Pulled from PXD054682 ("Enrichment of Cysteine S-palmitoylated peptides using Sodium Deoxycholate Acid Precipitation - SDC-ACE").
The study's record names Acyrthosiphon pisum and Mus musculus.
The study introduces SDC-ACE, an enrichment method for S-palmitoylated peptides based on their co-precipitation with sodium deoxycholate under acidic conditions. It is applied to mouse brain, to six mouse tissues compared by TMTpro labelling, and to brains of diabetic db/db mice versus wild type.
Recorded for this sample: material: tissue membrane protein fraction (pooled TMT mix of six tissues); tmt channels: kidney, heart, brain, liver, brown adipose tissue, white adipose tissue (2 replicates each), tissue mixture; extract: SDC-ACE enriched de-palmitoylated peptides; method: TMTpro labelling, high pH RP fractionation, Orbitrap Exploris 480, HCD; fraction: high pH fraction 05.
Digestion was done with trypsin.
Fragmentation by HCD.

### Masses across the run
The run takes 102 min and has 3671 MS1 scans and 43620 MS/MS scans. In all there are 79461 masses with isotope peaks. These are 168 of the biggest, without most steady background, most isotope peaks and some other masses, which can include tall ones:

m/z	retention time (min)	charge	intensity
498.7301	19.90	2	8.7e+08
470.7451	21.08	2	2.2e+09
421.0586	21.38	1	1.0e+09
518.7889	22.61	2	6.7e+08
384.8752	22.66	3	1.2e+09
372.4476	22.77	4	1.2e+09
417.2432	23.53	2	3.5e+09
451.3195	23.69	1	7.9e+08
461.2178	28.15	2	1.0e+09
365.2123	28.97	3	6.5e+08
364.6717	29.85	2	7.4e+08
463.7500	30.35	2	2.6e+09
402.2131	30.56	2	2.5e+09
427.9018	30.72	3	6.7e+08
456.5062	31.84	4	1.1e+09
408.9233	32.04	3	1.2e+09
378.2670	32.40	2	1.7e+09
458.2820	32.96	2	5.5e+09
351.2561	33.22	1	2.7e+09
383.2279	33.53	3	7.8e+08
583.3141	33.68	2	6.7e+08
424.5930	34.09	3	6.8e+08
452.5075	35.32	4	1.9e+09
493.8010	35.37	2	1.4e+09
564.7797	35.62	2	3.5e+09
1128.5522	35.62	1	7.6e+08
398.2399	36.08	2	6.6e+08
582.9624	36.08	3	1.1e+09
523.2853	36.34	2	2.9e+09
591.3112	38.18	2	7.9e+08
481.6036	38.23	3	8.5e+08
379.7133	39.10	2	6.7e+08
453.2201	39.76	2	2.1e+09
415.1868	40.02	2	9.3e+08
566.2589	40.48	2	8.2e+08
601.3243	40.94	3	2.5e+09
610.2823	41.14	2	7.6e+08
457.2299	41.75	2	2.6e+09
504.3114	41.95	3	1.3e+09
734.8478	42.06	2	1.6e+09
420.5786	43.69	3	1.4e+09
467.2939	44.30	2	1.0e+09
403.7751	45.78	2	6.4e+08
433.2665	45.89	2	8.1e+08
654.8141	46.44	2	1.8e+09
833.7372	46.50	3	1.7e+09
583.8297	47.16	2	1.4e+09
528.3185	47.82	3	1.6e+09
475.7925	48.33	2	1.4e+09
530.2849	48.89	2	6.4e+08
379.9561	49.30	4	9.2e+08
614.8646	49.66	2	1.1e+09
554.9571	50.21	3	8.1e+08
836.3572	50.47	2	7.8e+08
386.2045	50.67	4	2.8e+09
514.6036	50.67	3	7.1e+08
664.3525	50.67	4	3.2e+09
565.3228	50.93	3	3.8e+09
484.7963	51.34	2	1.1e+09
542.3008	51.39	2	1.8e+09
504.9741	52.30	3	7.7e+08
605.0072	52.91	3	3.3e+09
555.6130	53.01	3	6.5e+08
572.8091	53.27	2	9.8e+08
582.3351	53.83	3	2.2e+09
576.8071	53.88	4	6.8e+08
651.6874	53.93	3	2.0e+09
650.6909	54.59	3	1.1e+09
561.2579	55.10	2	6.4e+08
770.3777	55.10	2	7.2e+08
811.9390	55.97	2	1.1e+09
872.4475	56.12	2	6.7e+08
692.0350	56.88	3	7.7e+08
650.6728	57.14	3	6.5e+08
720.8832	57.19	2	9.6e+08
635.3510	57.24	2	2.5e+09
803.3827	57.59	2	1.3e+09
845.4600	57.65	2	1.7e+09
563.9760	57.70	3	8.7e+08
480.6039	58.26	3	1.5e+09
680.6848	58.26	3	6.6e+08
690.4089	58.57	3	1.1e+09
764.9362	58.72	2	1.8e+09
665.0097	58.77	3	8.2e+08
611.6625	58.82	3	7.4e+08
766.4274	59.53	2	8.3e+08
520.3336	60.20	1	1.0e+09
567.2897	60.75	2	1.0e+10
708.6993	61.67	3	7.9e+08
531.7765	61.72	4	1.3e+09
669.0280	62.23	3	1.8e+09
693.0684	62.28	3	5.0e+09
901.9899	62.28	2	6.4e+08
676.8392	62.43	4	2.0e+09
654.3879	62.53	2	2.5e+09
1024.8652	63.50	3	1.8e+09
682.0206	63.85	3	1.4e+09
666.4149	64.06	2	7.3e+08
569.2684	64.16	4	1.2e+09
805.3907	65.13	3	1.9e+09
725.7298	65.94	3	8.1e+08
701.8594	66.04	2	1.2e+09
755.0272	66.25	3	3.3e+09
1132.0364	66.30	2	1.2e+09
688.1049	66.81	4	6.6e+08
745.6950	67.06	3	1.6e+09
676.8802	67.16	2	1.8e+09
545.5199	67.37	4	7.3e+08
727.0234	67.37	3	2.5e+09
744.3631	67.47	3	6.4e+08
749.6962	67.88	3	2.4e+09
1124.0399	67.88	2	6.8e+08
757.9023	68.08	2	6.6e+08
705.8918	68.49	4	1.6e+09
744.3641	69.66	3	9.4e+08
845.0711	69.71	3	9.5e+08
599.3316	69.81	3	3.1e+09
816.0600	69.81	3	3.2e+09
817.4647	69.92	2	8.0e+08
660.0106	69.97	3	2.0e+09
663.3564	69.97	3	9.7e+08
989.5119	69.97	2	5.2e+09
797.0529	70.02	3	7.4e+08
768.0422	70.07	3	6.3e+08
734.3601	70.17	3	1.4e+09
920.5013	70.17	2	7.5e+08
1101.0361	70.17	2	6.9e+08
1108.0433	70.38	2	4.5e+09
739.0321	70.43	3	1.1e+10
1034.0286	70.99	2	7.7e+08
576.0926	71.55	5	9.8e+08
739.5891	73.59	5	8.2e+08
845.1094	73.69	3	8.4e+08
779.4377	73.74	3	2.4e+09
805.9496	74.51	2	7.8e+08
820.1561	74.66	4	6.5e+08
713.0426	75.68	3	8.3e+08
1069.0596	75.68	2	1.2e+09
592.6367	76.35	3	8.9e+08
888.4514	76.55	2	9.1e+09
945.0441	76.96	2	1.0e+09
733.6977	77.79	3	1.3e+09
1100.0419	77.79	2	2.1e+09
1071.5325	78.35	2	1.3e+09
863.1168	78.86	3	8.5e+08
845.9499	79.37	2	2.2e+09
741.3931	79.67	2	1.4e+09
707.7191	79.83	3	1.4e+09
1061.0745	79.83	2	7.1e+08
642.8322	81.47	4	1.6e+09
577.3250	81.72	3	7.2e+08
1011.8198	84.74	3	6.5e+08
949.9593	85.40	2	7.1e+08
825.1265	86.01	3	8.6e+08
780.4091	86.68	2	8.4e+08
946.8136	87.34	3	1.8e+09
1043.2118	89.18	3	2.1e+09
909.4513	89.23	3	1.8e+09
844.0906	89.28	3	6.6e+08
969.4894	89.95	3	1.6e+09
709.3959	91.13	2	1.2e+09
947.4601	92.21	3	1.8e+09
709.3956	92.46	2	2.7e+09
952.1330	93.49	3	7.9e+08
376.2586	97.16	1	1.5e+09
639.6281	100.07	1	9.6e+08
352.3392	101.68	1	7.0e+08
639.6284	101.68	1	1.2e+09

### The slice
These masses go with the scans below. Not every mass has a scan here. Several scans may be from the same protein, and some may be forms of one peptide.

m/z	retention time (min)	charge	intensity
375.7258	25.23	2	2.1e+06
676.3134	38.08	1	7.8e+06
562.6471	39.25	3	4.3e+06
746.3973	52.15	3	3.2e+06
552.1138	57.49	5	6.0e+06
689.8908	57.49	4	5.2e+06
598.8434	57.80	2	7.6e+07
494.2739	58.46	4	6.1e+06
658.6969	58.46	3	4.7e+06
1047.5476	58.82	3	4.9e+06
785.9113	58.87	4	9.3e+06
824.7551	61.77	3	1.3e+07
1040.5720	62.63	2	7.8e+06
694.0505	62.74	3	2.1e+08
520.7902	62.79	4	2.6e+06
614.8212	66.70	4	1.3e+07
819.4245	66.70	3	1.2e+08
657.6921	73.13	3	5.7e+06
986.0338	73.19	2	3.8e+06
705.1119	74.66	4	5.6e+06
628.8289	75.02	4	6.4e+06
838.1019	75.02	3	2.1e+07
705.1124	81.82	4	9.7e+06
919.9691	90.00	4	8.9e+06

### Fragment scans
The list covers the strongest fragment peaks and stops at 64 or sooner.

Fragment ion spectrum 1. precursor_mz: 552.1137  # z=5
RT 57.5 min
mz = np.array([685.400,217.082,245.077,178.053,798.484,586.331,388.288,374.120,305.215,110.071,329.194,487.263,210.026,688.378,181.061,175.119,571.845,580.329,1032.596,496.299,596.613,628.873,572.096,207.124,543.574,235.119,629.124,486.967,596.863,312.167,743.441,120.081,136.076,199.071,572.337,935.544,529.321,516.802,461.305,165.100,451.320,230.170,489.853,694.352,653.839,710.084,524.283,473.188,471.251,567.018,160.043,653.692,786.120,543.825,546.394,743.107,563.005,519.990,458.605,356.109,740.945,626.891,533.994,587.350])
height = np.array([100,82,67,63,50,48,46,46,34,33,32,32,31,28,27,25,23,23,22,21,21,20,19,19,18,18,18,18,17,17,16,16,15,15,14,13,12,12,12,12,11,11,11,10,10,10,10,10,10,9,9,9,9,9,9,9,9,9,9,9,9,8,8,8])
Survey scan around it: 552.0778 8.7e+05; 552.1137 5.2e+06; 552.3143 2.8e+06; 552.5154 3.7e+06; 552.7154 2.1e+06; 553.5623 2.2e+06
Proposed sequence: DEEVLK(tmtpro)K(tmtpro)NC(cam)PHIVVGTPGR (very strong)
From: Spliceosome RNA helicase Ddx39b (Ddx39b, Q9Z1N5)
Assigned peaks: 175.119: y1, 329.194: y3, 165.100: y3²⁺, 487.263: y5, 586.331: y6, 685.400: y7, 798.484: y8, 935.544: y9, 1032.596: y10, 516.802: y10²⁺, 653.839: y12²⁺, 580.329: y13³⁺, 245.077: b2, 374.120: b3, 473.188: b4, 653.692: b11³⁺, 312.167: y3-NH3, 356.109: b3-H2O, 217.082: a2, 207.124: internal PH-CO, 235.119: internal PH, 546.394: internal LK(tmtpro), 110.071: imm H, 305.215: cleaved tag

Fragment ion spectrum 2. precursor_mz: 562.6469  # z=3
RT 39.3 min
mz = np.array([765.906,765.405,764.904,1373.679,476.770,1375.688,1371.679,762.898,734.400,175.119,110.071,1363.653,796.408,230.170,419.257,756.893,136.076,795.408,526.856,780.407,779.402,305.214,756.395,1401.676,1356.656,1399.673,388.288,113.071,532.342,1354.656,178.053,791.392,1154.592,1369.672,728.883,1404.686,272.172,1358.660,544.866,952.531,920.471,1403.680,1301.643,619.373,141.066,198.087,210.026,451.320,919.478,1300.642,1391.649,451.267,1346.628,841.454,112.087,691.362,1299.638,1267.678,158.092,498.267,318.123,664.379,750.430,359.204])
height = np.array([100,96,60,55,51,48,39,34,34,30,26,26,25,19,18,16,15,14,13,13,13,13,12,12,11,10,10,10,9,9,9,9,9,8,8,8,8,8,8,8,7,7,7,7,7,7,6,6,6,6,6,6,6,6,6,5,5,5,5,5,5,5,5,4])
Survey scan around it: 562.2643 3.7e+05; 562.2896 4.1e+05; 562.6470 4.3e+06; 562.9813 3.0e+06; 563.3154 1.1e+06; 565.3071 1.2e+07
Proposed sequence: (tmtpro)-NLSDGQK(tmtpro)C(cam)R (very strong)
From: ATP-binding cassette sub-family F member 2 (Abcf2, Q99LE6)
Assigned peaks: 175.119: y1, 952.531: y5, 476.770: y5²⁺, 1154.592: y7, 1267.678: y8, 419.257: b1, 532.342: b2, 619.373: b3, 734.400: b4, 919.478: b6, 158.092: y1-NH3, 318.123: y2-NH3, 750.430: y3-NH3, 112.087: imm R-NH3, 305.214: cleaved tag

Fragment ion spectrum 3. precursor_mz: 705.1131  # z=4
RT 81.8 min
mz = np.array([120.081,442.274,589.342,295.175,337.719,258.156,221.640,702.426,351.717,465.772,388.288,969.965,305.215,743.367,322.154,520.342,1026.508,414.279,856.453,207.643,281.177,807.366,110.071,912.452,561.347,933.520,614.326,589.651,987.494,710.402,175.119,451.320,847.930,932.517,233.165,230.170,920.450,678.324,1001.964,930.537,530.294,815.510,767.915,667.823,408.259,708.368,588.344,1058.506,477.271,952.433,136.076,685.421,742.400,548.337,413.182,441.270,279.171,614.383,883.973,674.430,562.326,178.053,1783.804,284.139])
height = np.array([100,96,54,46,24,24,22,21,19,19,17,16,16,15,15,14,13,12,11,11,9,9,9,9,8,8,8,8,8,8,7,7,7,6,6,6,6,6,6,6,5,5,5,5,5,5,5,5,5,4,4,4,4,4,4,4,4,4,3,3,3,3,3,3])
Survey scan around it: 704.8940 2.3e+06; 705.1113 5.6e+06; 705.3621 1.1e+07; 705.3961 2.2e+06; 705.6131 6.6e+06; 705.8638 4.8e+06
Proposed sequence: (tmtpro)-HFILDEC(cam)DK(tmtpro)MLEQLDM(ox)R (very strong)
From: Spliceosome RNA helicase Ddx39b (Ddx39b, Q9Z1N5)
Assigned peaks: 175.119: y1, 322.154: y2, 678.324: y5, 807.366: y6, 920.450: y7, 742.400: y9²⁺, 1001.964: y13²⁺, 1058.506: y14²⁺, 442.274: b1, 221.640: b1²⁺, 589.342: b2, 295.175: b2²⁺, 702.426: b3, 351.717: b3²⁺, 815.510: b4, 408.259: b4²⁺, 930.537: b5, 465.772: b5²⁺, 530.294: b6²⁺, 667.823: b8²⁺, 883.973: b9²⁺, 589.651: b9³⁺, 258.156: y2-CH4SO, 614.326: y5-CH4SO, 743.367: y6-CH4SO, 856.453: y7-CH4SO, 987.494: y8-CH4SO, 710.402: y9-CH4SO²⁺, 969.965: y13-CH4SO²⁺, 1026.508: y14-CH4SO²⁺, 414.279: a1, 561.347: a2, 674.430: a3, 520.342: internal DK(tmtpro)-CO, 548.337: internal DK(tmtpro), 708.368: internal C(cam)DK(tmtpro), 110.071: imm H, 120.081: imm F, 305.215: cleaved tag

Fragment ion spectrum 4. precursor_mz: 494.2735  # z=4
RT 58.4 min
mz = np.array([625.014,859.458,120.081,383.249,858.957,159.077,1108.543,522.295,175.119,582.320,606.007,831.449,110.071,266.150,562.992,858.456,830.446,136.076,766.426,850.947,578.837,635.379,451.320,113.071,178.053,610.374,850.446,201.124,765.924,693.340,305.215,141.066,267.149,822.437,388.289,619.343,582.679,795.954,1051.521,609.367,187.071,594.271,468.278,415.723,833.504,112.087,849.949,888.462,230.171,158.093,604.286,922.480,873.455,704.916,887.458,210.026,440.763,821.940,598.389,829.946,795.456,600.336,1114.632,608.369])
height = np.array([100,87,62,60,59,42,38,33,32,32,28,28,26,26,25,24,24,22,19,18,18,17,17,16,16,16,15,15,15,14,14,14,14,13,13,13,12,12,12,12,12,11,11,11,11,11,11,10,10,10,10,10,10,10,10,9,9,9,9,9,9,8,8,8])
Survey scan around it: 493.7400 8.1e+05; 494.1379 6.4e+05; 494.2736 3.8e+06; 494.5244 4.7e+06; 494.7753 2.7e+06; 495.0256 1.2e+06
Proposed sequence: TGENFRLIYDTK(tmtpro)GR (very strong)
From: Small ribosomal subunit protein eS4 (Rps4x, P62702)
Assigned peaks: 175.119: y1, 383.249: y4²⁺, 440.763: y5²⁺, 522.295: y6²⁺, 578.837: y7²⁺, 635.379: y8²⁺, 562.992: y11³⁺, 606.007: y12³⁺, 625.014: y13³⁺, 159.077: b2, 158.093: y1-NH3, 704.916: y9-NH3²⁺, 141.066: b2-H2O, 112.087: imm R-NH3, 120.081: imm F, 136.076: imm Y, 305.215: cleaved tag

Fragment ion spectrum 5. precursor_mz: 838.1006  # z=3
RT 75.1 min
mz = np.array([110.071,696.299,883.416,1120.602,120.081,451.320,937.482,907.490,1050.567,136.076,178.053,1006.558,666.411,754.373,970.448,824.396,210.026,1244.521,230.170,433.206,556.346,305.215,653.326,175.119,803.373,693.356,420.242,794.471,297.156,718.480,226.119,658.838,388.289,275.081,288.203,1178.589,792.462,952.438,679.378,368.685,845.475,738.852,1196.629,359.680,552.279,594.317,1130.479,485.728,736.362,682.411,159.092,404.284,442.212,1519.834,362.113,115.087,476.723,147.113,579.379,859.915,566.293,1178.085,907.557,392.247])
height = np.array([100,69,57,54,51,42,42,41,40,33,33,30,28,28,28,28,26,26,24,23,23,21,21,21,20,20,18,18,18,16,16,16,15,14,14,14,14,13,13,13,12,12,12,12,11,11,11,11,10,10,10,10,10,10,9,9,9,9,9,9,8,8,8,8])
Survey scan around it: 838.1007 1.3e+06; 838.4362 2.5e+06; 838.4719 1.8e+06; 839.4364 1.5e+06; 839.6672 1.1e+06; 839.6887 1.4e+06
Proposed sequence: (tmtpro)-VC(cam)EMLLHEC(cam)ELQSQK(tmtpro) (very strong)
From: SEC14-like protein 4 (Sec14l4, Q8R0F9)
Assigned peaks: 451.320: y1, 579.379: y2, 666.411: y3, 794.471: y4, 907.557: y5, 1196.629: y7, 404.284: b1, 693.356: b3, 824.396: b4, 937.482: b5, 1050.567: b6, 594.317: b7²⁺, 658.838: b8²⁺, 738.852: b9²⁺, 803.373: b10²⁺, 859.915: b11²⁺, 110.071: imm H, 305.215: cleaved tag

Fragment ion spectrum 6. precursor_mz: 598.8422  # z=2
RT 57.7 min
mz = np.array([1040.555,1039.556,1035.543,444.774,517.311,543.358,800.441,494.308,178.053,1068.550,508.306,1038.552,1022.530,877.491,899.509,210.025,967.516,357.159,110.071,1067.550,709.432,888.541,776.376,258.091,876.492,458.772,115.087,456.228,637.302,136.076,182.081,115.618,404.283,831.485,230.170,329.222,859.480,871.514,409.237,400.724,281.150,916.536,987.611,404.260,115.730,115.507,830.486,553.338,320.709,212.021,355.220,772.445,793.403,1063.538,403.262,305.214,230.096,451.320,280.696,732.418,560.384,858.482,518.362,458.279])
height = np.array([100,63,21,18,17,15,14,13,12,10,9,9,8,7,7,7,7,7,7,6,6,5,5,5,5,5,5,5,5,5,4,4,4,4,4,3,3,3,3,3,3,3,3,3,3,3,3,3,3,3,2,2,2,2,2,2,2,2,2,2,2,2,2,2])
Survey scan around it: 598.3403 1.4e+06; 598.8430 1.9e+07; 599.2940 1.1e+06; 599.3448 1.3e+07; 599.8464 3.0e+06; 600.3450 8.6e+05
Proposed sequence: (tmtpro)-VRPC(cam)VVY (strong)
From: Putative ATP-dependent RNA helicase Pl10 (D1Pas1, P16381) (or a close relative)
Assigned peaks: 182.081: y1, 281.150: y2, 637.302: y5, 793.403: y6, 404.283: b1, 560.384: b2, 409.237: b4²⁺, 916.536: b5, 458.772: b5²⁺, 508.306: b6²⁺, 776.376: y6-NH3, 543.358: b2-NH3, 800.441: b4-NH3, 400.724: b4-NH3²⁺, 899.509: b5-NH3, 888.541: a5, 136.076: imm Y, 305.214: cleaved tag

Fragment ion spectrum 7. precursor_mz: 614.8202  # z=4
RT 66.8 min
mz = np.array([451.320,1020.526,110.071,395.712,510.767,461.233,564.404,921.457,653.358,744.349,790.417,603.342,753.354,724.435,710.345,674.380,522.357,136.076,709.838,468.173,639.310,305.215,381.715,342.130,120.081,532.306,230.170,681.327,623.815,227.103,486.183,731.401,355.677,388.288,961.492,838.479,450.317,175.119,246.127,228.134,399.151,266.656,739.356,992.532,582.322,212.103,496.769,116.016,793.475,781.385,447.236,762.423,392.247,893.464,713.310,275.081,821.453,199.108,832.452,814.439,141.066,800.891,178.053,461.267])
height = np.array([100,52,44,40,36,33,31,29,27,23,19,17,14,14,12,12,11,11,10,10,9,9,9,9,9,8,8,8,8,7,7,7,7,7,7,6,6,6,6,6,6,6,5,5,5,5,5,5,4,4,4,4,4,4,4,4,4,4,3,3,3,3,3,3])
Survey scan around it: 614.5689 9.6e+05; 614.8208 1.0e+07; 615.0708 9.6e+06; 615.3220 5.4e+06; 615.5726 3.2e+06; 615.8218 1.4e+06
Proposed sequence: (tmtpro)-YNAHMVPEDGSLNC(cam)LK(tmtpro) (very strong)
From: SEC14-like protein 4 (Sec14l4, Q8R0F9)
Assigned peaks: 451.320: y1, 564.404: y2, 724.435: y3, 838.479: y4, 582.322: b2, 653.358: b3, 790.417: b4, 395.712: b4²⁺, 921.457: b5, 461.233: b5²⁺, 1020.526: b6, 510.767: b6²⁺, 623.815: b8²⁺, 681.327: b9²⁺, 709.838: b10²⁺, 753.354: b11²⁺, 821.453: y4-NH3, 744.349: b11-H2O²⁺, 800.891: b12-H2O²⁺, 762.423: a4, 893.464: a5, 992.532: a6, 199.108: internal PE-CO, 227.103: internal PE, 228.134: internal LN, 275.081: internal NC(cam), 342.130: internal PED, 399.151: internal PEDG, 486.183: internal PEDGS, 110.071: imm H, 136.076: imm Y, 305.215: cleaved tag, 710.345: b10²⁺ 13C

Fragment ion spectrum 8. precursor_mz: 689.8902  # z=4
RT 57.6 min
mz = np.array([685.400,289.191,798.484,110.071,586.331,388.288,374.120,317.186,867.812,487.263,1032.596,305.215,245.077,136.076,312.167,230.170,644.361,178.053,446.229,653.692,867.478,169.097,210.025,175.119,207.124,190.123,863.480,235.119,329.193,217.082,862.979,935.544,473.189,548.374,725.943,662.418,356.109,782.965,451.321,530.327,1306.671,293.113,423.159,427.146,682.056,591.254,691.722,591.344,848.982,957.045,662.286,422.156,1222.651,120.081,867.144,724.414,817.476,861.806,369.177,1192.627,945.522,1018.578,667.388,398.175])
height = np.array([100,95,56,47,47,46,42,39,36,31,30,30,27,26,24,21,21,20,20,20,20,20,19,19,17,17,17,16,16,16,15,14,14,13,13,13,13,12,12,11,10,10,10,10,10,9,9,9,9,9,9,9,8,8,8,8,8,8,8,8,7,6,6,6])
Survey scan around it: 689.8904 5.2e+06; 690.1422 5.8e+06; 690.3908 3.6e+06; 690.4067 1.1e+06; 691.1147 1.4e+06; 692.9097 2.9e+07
The same neutral mass as scan 1, at another charge and at about the same time. Shared peaks include that scan's y1, y3, y5, y6, y7, y8, y9 and y10.
Proposed sequence: DEEVLK(tmtpro)K(tmtpro)NC(cam)PHIVVGTPGR (very strong)
From: Spliceosome RNA helicase Ddx39b (Ddx39b, Q9Z1N5)
Assigned peaks: 175.119: y1, 329.193: y3, 487.263: y5, 586.331: y6, 685.400: y7, 798.484: y8, 935.544: y9, 1032.596: y10, 1192.627: y11, 1306.671: y12, 245.077: b2, 374.120: b3, 473.189: b4, 1018.578: b6, 725.943: b7²⁺, 782.965: b8²⁺, 862.979: b9²⁺, 653.692: b11³⁺, 724.414: b13³⁺, 312.167: y3-NH3, 667.388: y7-H2O, 356.109: b3-H2O, 217.082: a2, 207.124: internal PH-CO, 235.119: internal PH, 110.071: imm H, 305.215: cleaved tag, 863.480: b9²⁺ 13C

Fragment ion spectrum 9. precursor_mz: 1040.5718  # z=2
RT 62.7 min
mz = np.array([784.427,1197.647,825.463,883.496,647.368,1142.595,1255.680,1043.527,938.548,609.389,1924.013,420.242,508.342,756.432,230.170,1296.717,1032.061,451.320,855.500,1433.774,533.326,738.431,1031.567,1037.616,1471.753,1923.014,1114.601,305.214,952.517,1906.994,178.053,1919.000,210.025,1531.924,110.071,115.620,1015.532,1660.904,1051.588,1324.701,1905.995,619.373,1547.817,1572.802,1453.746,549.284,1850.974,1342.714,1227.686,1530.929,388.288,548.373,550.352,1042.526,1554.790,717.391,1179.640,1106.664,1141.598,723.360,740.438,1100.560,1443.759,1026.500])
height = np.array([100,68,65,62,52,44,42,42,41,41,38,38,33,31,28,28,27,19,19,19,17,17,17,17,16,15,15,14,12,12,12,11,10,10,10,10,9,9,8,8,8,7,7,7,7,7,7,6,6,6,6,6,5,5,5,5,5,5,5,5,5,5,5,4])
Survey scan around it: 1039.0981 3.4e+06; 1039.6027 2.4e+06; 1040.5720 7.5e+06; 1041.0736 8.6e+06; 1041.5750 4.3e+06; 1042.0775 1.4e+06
Proposed sequence: (tmtpro)-DLNHVC(cam)VISETGK(tmtpro) (very strong)
From: Hypoxanthine-guanine phosphoribosyltransferase (Hprt1, P00493)
Assigned peaks: 451.320: y1, 508.342: y2, 609.389: y3, 738.431: y4, 825.463: y5, 938.548: y6, 1037.616: y7, 1197.647: y8, 1296.717: y9, 1433.774: y10, 717.391: y10²⁺, 1547.817: y11, 1660.904: y12, 420.242: b1, 533.326: b2, 647.368: b3, 784.427: b4, 883.496: b5, 1043.527: b6, 1142.595: b7, 1255.680: b8, 1342.714: b9, 1471.753: b10, 1572.802: b11, 1179.640: y8-H2O, 1026.500: b6-NH3, 1324.701: b9-H2O, 1453.746: b10-H2O, 1554.790: b11-H2O, 619.373: a3, 756.432: a4, 855.500: a5, 1015.532: a6, 1114.601: a7, 1227.686: a8, 1443.759: a10, 1031.567: precursor-H2O²⁺, 1032.061: precursor-NH3²⁺, 110.071: imm H, 305.214: cleaved tag

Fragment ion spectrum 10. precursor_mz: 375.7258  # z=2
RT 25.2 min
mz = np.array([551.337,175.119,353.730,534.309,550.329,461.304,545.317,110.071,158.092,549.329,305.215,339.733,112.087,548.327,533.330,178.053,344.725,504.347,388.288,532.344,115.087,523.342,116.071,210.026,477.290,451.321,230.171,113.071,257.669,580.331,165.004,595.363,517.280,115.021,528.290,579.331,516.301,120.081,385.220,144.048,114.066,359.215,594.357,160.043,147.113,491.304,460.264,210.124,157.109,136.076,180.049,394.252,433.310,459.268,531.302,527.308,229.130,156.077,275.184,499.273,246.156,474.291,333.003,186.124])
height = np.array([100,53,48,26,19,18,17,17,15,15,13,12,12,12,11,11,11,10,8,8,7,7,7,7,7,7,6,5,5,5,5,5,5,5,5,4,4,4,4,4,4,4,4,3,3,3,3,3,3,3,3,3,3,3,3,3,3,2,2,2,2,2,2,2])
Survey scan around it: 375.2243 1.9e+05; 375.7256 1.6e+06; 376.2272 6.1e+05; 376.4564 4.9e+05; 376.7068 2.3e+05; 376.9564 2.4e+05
Proposed sequence: no peptide assigned

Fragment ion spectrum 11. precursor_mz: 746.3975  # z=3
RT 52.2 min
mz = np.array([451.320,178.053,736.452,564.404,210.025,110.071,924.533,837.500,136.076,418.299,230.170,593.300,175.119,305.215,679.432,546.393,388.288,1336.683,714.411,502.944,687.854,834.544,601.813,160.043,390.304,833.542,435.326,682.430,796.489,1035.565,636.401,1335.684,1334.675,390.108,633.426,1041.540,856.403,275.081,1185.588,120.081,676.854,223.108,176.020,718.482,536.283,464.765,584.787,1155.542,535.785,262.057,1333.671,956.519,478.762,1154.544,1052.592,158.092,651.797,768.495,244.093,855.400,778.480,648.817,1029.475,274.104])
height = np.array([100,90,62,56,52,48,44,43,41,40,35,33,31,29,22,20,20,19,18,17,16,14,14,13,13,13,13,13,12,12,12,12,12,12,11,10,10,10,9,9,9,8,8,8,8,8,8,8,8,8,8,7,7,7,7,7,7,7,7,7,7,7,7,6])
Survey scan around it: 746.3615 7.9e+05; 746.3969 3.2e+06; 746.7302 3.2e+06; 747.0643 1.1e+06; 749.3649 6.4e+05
Proposed sequence: LK(tmtpro)SYC(cam)NDQSTGDIK(tmtpro) (very strong)
From: Hypoxanthine-guanine phosphoribosyltransferase (Hprt1, P00493)
Assigned peaks: 451.320: y1, 564.404: y2, 679.432: y3, 736.452: y4, 837.500: y5, 924.533: y6, 1052.592: y7, 546.393: b2, 633.426: b3, 796.489: b4, 956.519: b5, 478.762: b5²⁺, 535.785: b6²⁺, 1185.588: b7, 593.300: b7²⁺, 1035.565: y7-NH3, 778.480: b4-H2O, 584.787: b7-NH3²⁺, 648.817: b8-NH3²⁺, 768.495: a4, 244.093: internal DQ, 274.104: internal TGD, 275.081: internal C(cam)N, 390.108: internal C(cam)ND, 136.076: imm Y, 305.215: cleaved tag, 536.283: b6²⁺ 13C

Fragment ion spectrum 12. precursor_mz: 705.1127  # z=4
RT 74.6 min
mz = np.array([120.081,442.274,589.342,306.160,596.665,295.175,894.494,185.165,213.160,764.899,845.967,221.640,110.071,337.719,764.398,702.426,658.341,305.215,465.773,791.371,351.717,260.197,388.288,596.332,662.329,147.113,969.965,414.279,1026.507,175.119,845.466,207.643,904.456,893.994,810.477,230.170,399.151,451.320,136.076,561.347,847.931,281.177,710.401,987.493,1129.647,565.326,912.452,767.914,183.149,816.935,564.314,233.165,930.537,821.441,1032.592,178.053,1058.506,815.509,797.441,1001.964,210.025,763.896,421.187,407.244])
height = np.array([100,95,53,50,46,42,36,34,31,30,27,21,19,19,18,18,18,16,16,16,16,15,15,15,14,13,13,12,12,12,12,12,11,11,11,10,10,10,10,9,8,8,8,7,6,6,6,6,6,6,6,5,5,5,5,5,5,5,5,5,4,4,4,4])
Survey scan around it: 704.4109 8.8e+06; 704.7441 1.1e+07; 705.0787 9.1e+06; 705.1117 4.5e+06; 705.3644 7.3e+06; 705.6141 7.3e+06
The same precursor as scan 3, but 7 min earlier. A modification may sit on another residue here, which would move the fragments between the two sites. Shared peaks include that scan's b3, b3²⁺, b4, b5, b5²⁺, y1, y13²⁺ and y14²⁺.
Proposed sequence: (tmtpro)-HFILDEC(cam)DK(tmtpro)M(ox)LEQLDMR (very strong)
From: Spliceosome RNA helicase Ddx39b (Ddx39b, Q9Z1N5)
Assigned peaks: 175.119: y1, 306.160: y2, 421.187: y3, 662.329: y5, 791.371: y6, 904.456: y7, 1001.964: y13²⁺, 1058.506: y14²⁺, 442.274: b1, 221.640: b1²⁺, 589.342: b2, 295.175: b2²⁺, 702.426: b3, 351.717: b3²⁺, 815.509: b4, 930.537: b5, 465.773: b5²⁺, 987.493: y8-CH4SO, 969.965: y13-CH4SO²⁺, 1026.507: y14-CH4SO²⁺, 414.279: a1, 561.347: a2, 110.071: imm H, 120.081: imm F, 305.215: cleaved tag

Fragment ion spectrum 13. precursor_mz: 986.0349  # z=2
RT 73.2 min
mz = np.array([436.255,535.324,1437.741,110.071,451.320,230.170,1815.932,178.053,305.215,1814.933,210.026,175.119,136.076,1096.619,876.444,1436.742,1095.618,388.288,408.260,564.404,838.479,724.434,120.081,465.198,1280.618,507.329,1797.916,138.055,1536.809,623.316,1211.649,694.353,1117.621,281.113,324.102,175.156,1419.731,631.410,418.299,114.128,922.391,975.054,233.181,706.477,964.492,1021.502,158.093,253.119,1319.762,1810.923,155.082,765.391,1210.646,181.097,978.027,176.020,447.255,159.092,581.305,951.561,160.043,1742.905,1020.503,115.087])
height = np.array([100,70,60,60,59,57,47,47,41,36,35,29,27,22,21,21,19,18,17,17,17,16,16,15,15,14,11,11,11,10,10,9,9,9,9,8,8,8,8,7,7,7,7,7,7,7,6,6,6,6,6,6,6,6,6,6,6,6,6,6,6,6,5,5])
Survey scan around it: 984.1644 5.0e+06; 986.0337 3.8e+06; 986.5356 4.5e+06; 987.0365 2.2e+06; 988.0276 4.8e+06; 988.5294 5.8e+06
Compared with scan 7, the neutral mass is about 485.20 Da lighter. Recurring here: scan 7's y1, y2, y3 and y4. Moved by the same mass: that scan's b5 to 436.255 (b1 here), b6 to 535.324 (b2 here).
Proposed sequence: (tmtpro)-MVPEDGSLNC(cam)LK(tmtpro) (very strong)
From: SEC14-like protein 4 (Sec14l4, Q8R0F9)
Assigned peaks: 451.320: y1, 564.404: y2, 724.434: y3, 838.479: y4, 951.561: y5, 1095.618: y7, 1210.646: y8, 1436.742: y10, 436.255: b1, 535.324: b2, 876.444: b5, 1020.503: b7, 408.260: a1, 507.329: a2, 305.215: cleaved tag, 1021.502: b7 13C, 1096.619: y7 13C

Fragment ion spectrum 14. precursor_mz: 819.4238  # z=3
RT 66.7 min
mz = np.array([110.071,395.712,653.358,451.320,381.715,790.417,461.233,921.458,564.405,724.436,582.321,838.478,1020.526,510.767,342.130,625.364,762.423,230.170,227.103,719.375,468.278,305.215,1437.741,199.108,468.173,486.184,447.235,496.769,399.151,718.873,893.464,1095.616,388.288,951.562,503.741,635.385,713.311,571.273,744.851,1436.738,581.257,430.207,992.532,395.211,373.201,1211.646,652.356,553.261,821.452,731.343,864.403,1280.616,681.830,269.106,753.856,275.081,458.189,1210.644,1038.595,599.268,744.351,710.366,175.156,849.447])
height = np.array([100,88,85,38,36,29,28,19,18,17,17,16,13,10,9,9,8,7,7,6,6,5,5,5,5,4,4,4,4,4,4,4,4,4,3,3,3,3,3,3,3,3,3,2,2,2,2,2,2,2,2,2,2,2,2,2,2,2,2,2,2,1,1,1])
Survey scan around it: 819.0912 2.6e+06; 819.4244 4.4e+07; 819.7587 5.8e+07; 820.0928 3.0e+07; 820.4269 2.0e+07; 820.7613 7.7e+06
Same neutral mass as scan 7, in a different charge state and at about the same time. Shared peaks include scan 7's b5, b5²⁺, b6, b6²⁺, y1, y2, y3 and y4.
Proposed sequence: (tmtpro)-YNAHMVPEDGSLNC(cam)LK(tmtpro) (very strong)
From: SEC14-like protein 4 (Sec14l4, Q8R0F9)
Assigned peaks: 451.320: y1, 564.405: y2, 724.436: y3, 838.478: y4, 951.562: y5, 1038.595: y6, 1095.616: y7, 1210.644: y8, 1436.738: y10, 718.873: y10²⁺, 468.278: b1, 582.321: b2, 653.358: b3, 790.417: b4, 395.712: b4²⁺, 921.458: b5, 461.233: b5²⁺, 1020.526: b6, 510.767: b6²⁺, 821.452: y4-NH3, 710.366: y10-NH3²⁺, 744.351: b11-H2O²⁺, 625.364: a3, 762.423: a4, 893.464: a5, 992.532: a6, 199.108: internal PE-CO, 227.103: internal PE, 269.106: internal HM, 275.081: internal NC(cam), 342.130: internal PED, 399.151: internal PEDG, 486.184: internal PEDGS, 599.268: internal PEDGSL, 110.071: imm H, 305.215: cleaved tag, 719.375: y10²⁺ 13C, 1211.646: y8 13C, 1437.741: y10 13C

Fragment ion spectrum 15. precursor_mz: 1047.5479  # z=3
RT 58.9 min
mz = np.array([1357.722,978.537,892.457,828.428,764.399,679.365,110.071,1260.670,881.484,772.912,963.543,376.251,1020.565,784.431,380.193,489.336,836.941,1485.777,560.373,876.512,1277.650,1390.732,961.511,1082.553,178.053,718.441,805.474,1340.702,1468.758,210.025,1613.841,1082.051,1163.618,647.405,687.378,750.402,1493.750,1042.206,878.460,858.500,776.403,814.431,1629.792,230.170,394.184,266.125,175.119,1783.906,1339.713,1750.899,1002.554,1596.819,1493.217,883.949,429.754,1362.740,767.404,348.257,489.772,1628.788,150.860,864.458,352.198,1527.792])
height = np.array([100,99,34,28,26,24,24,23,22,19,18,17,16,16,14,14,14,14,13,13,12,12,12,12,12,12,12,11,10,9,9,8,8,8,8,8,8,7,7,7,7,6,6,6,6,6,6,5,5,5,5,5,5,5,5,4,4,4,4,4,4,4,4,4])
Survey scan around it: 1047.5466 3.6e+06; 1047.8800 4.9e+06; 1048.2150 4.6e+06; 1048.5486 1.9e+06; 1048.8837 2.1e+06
Proposed sequence: (tmtpro)-AIASASASGPC(cam)IHQQPPGQPPPPQLSSR (very strong)
From: UDP-galactose translocator (Slc35a2, Q9R0M8)
Assigned peaks: 175.119: y1, 687.378: y6, 784.431: y7, 881.484: y8, 978.537: y9, 489.772: y9²⁺, 1163.618: y11, 1260.670: y12, 1357.722: y13, 679.365: y13²⁺, 1485.777: y14, 1613.841: y15, 1750.899: y16, 376.251: b1, 489.336: b2, 560.373: b3, 647.405: b4, 718.441: b5, 805.474: b6, 876.512: b7, 963.543: b8, 1020.565: b9, 1277.650: b11, 1390.732: b12, 1527.792: b13, 764.399: b13²⁺, 828.428: b14²⁺, 1783.906: b15, 892.457: b15²⁺, 1082.051: b19²⁺, 767.404: y7-NH3, 864.458: y8-NH3, 961.511: y9-NH3, 1339.713: y13-H2O, 1340.702: y13-NH3, 1468.758: y14-NH3, 1596.819: y15-NH3, 858.500: b7-H2O, 1002.554: b9-H2O, 883.949: b15-NH3²⁺, 348.257: a1, 1362.740: a12, 266.125: internal HQ, 380.193: internal QPPG, 394.184: internal HQQ, 110.071: imm H, 1082.553: b19²⁺ 13C

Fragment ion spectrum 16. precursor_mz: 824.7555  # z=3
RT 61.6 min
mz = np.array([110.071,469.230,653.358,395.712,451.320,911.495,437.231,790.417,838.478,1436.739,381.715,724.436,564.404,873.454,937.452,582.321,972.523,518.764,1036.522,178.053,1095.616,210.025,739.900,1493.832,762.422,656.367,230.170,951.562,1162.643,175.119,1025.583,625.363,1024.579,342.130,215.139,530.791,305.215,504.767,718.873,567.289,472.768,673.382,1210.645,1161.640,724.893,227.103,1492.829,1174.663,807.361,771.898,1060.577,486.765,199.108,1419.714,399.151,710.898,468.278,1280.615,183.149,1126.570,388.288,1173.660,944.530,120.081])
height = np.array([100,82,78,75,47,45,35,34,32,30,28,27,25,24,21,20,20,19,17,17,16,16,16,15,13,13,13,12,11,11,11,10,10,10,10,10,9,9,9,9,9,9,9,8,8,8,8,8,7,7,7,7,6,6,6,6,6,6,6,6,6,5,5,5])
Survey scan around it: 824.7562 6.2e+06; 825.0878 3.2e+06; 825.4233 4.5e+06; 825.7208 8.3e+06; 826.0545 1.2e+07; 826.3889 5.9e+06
Compared with scan 7, this peptide measures about 15.99 Da heavier. Shared peaks include that scan's b2, b3, b4, b4²⁺, y1, y2, y3 and y4. Moved by the same mass, divided by the ion's charge: scan 7's b5 to 937.452, b5²⁺ to 469.230, b6 to 1036.522, b6²⁺ to 518.764.
Proposed sequence: (tmtpro)-YNAHM(ox)VPEDGSLNC(cam)LK(tmtpro) (very strong)
From: SEC14-like protein 4 (Sec14l4, Q8R0F9)
Assigned peaks: 451.320: y1, 564.404: y2, 724.436: y3, 838.478: y4, 951.562: y5, 1095.616: y7, 1210.645: y8, 1436.739: y10, 718.873: y10²⁺, 468.278: b1, 582.321: b2, 653.358: b3, 790.417: b4, 395.712: b4²⁺, 937.452: b5, 469.230: b5²⁺, 1036.522: b6, 518.764: b6²⁺, 567.289: b7²⁺, 1419.714: y10-NH3, 873.454: b5-CH4SO, 972.523: b6-CH4SO, 625.363: a3, 762.422: a4, 199.108: internal PE-CO, 227.103: internal PE, 342.130: internal PED, 399.151: internal PEDG, 110.071: imm H, 305.215: cleaved tag

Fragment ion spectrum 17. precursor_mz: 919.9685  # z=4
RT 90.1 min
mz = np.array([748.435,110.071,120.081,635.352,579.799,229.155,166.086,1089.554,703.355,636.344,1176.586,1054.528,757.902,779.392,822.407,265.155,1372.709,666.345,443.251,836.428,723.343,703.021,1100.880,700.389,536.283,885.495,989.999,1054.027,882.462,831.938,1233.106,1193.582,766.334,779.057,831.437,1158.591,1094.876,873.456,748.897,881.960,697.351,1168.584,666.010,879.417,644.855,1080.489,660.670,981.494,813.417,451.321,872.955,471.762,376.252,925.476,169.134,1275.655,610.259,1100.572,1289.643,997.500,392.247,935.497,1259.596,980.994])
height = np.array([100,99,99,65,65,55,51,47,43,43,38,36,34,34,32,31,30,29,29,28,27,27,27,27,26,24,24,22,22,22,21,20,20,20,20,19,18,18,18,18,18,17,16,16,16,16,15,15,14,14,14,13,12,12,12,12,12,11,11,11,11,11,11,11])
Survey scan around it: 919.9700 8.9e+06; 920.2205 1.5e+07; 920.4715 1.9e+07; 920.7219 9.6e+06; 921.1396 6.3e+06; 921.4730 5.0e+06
Proposed sequence: unidentified

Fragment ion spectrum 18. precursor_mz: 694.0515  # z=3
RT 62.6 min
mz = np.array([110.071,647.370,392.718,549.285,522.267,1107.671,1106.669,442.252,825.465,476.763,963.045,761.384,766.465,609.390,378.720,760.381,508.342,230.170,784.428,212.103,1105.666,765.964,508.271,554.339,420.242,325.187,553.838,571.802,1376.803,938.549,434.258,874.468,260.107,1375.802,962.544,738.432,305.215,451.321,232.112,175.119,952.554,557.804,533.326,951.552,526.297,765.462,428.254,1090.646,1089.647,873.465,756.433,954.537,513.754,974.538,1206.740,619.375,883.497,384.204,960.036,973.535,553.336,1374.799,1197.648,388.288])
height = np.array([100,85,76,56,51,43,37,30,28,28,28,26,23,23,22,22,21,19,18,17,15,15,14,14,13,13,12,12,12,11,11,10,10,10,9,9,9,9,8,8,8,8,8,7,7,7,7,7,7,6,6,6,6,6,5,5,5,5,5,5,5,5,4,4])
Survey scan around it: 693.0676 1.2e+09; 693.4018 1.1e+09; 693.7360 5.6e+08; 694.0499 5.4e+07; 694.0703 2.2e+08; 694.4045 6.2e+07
Same neutral mass as scan 9, in a different charge state and at about the same time. Shared peaks include scan 9's b5, y1, y2, y3, y4, y5, y6 and y8.
Proposed sequence: (tmtpro)-DLNHVC(cam)VISETGK(tmtpro) (very strong)
From: Hypoxanthine-guanine phosphoribosyltransferase (Hprt1, P00493)
Assigned peaks: 451.321: y1, 508.342: y2, 609.390: y3, 738.432: y4, 825.465: y5, 938.549: y6, 1197.648: y8, 420.242: b1, 533.326: b2, 647.370: b3, 784.428: b4, 392.718: b4²⁺, 883.497: b5, 442.252: b5²⁺, 522.267: b6²⁺, 571.802: b7²⁺, 384.204: b4-NH3²⁺, 513.754: b6-NH3²⁺, 619.375: a3, 756.433: a4, 232.112: internal VC(cam)-CO, 260.107: internal VC(cam), 110.071: imm H, 305.215: cleaved tag

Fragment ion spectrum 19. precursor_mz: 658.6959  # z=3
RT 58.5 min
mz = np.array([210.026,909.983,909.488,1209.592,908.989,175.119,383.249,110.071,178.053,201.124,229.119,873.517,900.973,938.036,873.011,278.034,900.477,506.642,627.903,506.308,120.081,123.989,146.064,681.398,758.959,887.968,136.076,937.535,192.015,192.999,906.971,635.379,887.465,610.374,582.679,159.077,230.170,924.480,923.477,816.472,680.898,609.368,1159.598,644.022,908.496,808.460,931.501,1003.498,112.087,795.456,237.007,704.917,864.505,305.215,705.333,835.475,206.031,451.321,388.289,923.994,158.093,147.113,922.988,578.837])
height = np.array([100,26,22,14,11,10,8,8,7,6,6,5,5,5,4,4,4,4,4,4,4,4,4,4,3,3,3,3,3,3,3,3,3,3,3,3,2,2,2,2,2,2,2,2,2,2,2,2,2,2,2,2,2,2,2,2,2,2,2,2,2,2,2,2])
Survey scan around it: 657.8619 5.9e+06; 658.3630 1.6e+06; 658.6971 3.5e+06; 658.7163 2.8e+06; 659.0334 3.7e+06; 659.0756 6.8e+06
The same neutral mass as scan 4, at another charge and at about the same time. The peaks in common include scan 4's b2, y1, y4²⁺, y7²⁺ and y8²⁺.
Proposed sequence: TGENFRLIYDTK(tmtpro)GR (moderate)
From: Small ribosomal subunit protein eS4 (Rps4x, P62702), if the peptide is right
Assigned peaks: 175.119: y1, 383.249: y4²⁺, 578.837: y7²⁺, 635.379: y8²⁺, 159.077: b2, 705.333: b6, 931.501: b8, 1209.592: b10, 900.477: b13²⁺, 158.093: y1-NH3, 704.917: y9-NH3²⁺, 835.475: y11-NH3²⁺, 112.087: imm R-NH3, 120.081: imm F, 136.076: imm Y, 305.215: cleaved tag, 900.973: b13²⁺ 13C

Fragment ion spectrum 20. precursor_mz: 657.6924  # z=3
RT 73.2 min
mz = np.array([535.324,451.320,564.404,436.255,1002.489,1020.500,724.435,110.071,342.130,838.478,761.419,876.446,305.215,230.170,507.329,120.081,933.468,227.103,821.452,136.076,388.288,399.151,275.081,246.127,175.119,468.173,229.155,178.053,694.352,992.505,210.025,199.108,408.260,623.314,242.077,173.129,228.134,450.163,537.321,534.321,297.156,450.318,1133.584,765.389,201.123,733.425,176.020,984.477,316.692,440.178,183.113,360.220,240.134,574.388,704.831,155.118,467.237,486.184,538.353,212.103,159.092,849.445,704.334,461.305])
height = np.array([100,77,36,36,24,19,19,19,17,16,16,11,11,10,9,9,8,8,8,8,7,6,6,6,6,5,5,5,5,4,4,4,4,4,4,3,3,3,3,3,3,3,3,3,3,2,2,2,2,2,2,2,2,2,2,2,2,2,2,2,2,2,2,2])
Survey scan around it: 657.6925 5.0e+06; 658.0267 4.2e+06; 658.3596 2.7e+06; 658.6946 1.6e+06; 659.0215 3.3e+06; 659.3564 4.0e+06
Same neutral mass as scan 13, at another charge and at about the same time. Shared peaks include scan 13's b1, b2, b5, b7, y1, y2, y3 and y4.
Proposed sequence: (tmtpro)-MVPEDGSLNC(cam)LK(tmtpro) (very strong)
From: SEC14-like protein 4 (Sec14l4, Q8R0F9)
Assigned peaks: 451.320: y1, 564.404: y2, 724.435: y3, 838.478: y4, 436.255: b1, 535.324: b2, 761.419: b4, 876.446: b5, 933.468: b6, 1020.500: b7, 1133.584: b8, 821.452: y4-NH3, 1002.489: b7-H2O, 408.260: a1, 507.329: a2, 733.425: a4, 992.505: a7, 173.129: internal SL-CO, 183.113: internal SL-H2O, 199.108: internal PE-CO, 201.123: internal SL, 227.103: internal PE, 228.134: internal LN, 275.081: internal NC(cam), 342.130: internal PED, 399.151: internal PEDG, 486.184: internal PEDGS, 305.215: cleaved tag

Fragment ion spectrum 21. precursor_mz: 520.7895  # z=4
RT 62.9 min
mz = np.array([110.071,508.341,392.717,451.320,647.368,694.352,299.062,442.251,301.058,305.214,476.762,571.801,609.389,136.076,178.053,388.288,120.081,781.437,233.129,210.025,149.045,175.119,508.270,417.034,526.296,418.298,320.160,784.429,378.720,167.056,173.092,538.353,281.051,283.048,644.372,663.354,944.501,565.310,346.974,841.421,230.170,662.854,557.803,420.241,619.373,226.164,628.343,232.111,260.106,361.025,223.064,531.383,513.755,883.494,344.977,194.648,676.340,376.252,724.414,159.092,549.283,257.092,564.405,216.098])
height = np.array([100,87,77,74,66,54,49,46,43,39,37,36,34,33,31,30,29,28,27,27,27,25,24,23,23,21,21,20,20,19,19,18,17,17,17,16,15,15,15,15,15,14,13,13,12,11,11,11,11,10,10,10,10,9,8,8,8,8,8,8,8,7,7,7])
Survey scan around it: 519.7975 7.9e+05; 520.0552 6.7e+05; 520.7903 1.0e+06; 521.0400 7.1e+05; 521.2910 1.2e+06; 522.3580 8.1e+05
The same neutral mass as scan 9, in a different charge state and at about the same time. Recurring here: scan 9's b1, b3, b4, b5, y1, y2 and y3.
Proposed sequence: (tmtpro)-DLNHVC(cam)VISETGK(tmtpro) (very strong)
From: Hypoxanthine-guanine phosphoribosyltransferase (Hprt1, P00493)
Assigned peaks: 451.320: y1, 226.164: y1²⁺, 508.341: y2, 609.389: y3, 420.241: b1, 647.368: b3, 784.429: b4, 392.717: b4²⁺, 883.494: b5, 442.251: b5²⁺, 571.801: b7²⁺, 628.343: b8²⁺, 513.755: b6-NH3²⁺, 662.854: b9-H2O²⁺, 619.373: a3, 232.111: internal VC(cam)-CO, 260.106: internal VC(cam), 110.071: imm H, 305.214: cleaved tag, 663.354: b9-H2O²⁺ 13C

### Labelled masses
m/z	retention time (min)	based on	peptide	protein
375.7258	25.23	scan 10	no label	-
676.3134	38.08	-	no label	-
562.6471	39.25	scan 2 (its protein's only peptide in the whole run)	(tmtpro)-NLSDGQK(tmtpro)C(cam)R	Abcf2 (rests on one peptide)
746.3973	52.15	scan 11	LK(tmtpro)SYC(cam)NDQSTGDIK(tmtpro)	Hprt1
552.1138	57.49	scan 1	DEEVLK(tmtpro)K(tmtpro)NC(cam)PHIVVGTPGR	Ddx39b
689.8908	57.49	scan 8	DEEVLK(tmtpro)K(tmtpro)NC(cam)PHIVVGTPGR	Ddx39b
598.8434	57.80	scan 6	(tmtpro)-VRPC(cam)VVY	D1Pas1 (or a close relative)
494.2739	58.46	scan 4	TGENFRLIYDTK(tmtpro)GR	Rps4x
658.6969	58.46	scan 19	TGENFRLIYDTK(tmtpro)GR (uncertain)	Rps4x, if the peptide is right
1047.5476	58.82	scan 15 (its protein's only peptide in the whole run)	(tmtpro)-AIASASASGPC(cam)IHQQPPGQPPPPQLSSR	Slc35a2 (rests on one peptide)
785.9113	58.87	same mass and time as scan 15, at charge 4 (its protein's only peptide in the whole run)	(tmtpro)-AIASASASGPC(cam)IHQQPPGQPPPPQLSSR	Slc35a2 (rests on one peptide)
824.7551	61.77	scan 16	(tmtpro)-YNAHM(ox)VPEDGSLNC(cam)LK(tmtpro)	Sec14l4
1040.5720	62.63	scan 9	(tmtpro)-DLNHVC(cam)VISETGK(tmtpro)	Hprt1
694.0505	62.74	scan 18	(tmtpro)-DLNHVC(cam)VISETGK(tmtpro)	Hprt1
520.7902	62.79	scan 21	(tmtpro)-DLNHVC(cam)VISETGK(tmtpro)	Hprt1
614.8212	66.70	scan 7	(tmtpro)-YNAHMVPEDGSLNC(cam)LK(tmtpro)	Sec14l4
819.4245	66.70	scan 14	(tmtpro)-YNAHMVPEDGSLNC(cam)LK(tmtpro)	Sec14l4
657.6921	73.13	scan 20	(tmtpro)-MVPEDGSLNC(cam)LK(tmtpro)	Sec14l4
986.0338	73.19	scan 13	(tmtpro)-MVPEDGSLNC(cam)LK(tmtpro)	Sec14l4
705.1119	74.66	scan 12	(tmtpro)-HFILDEC(cam)DK(tmtpro)M(ox)LEQLDMR	Ddx39b
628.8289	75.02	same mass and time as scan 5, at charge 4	(tmtpro)-VC(cam)EMLLHEC(cam)ELQSQK(tmtpro)	Sec14l4
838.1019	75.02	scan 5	(tmtpro)-VC(cam)EMLLHEC(cam)ELQSQK(tmtpro)	Sec14l4
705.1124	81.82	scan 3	(tmtpro)-HFILDEC(cam)DK(tmtpro)MLEQLDM(ox)R	Ddx39b
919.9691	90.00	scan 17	no label	-

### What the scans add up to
- Scans 1, 3, 8 and 12: 2 peptides of Spliceosome RNA helicase Ddx39b (Ddx39b, Q9Z1N5). These scans cover residues 157-175 and 192-208 of its 428 residues.
- Scans 5, 7, 13, 14, 16 and 20: 3 peptides of SEC14-like protein 4 (Sec14l4, Q8R0F9). These scans cover residues 127-141 and 342-357 of its 403 residues.
- Scans 9, 11, 18 and 21: 2 peptides of Hypoxanthine-guanine phosphoribosyltransferase (Hprt1, P00493). These scans cover residues 102-115 and 201-213 of its 218 residues.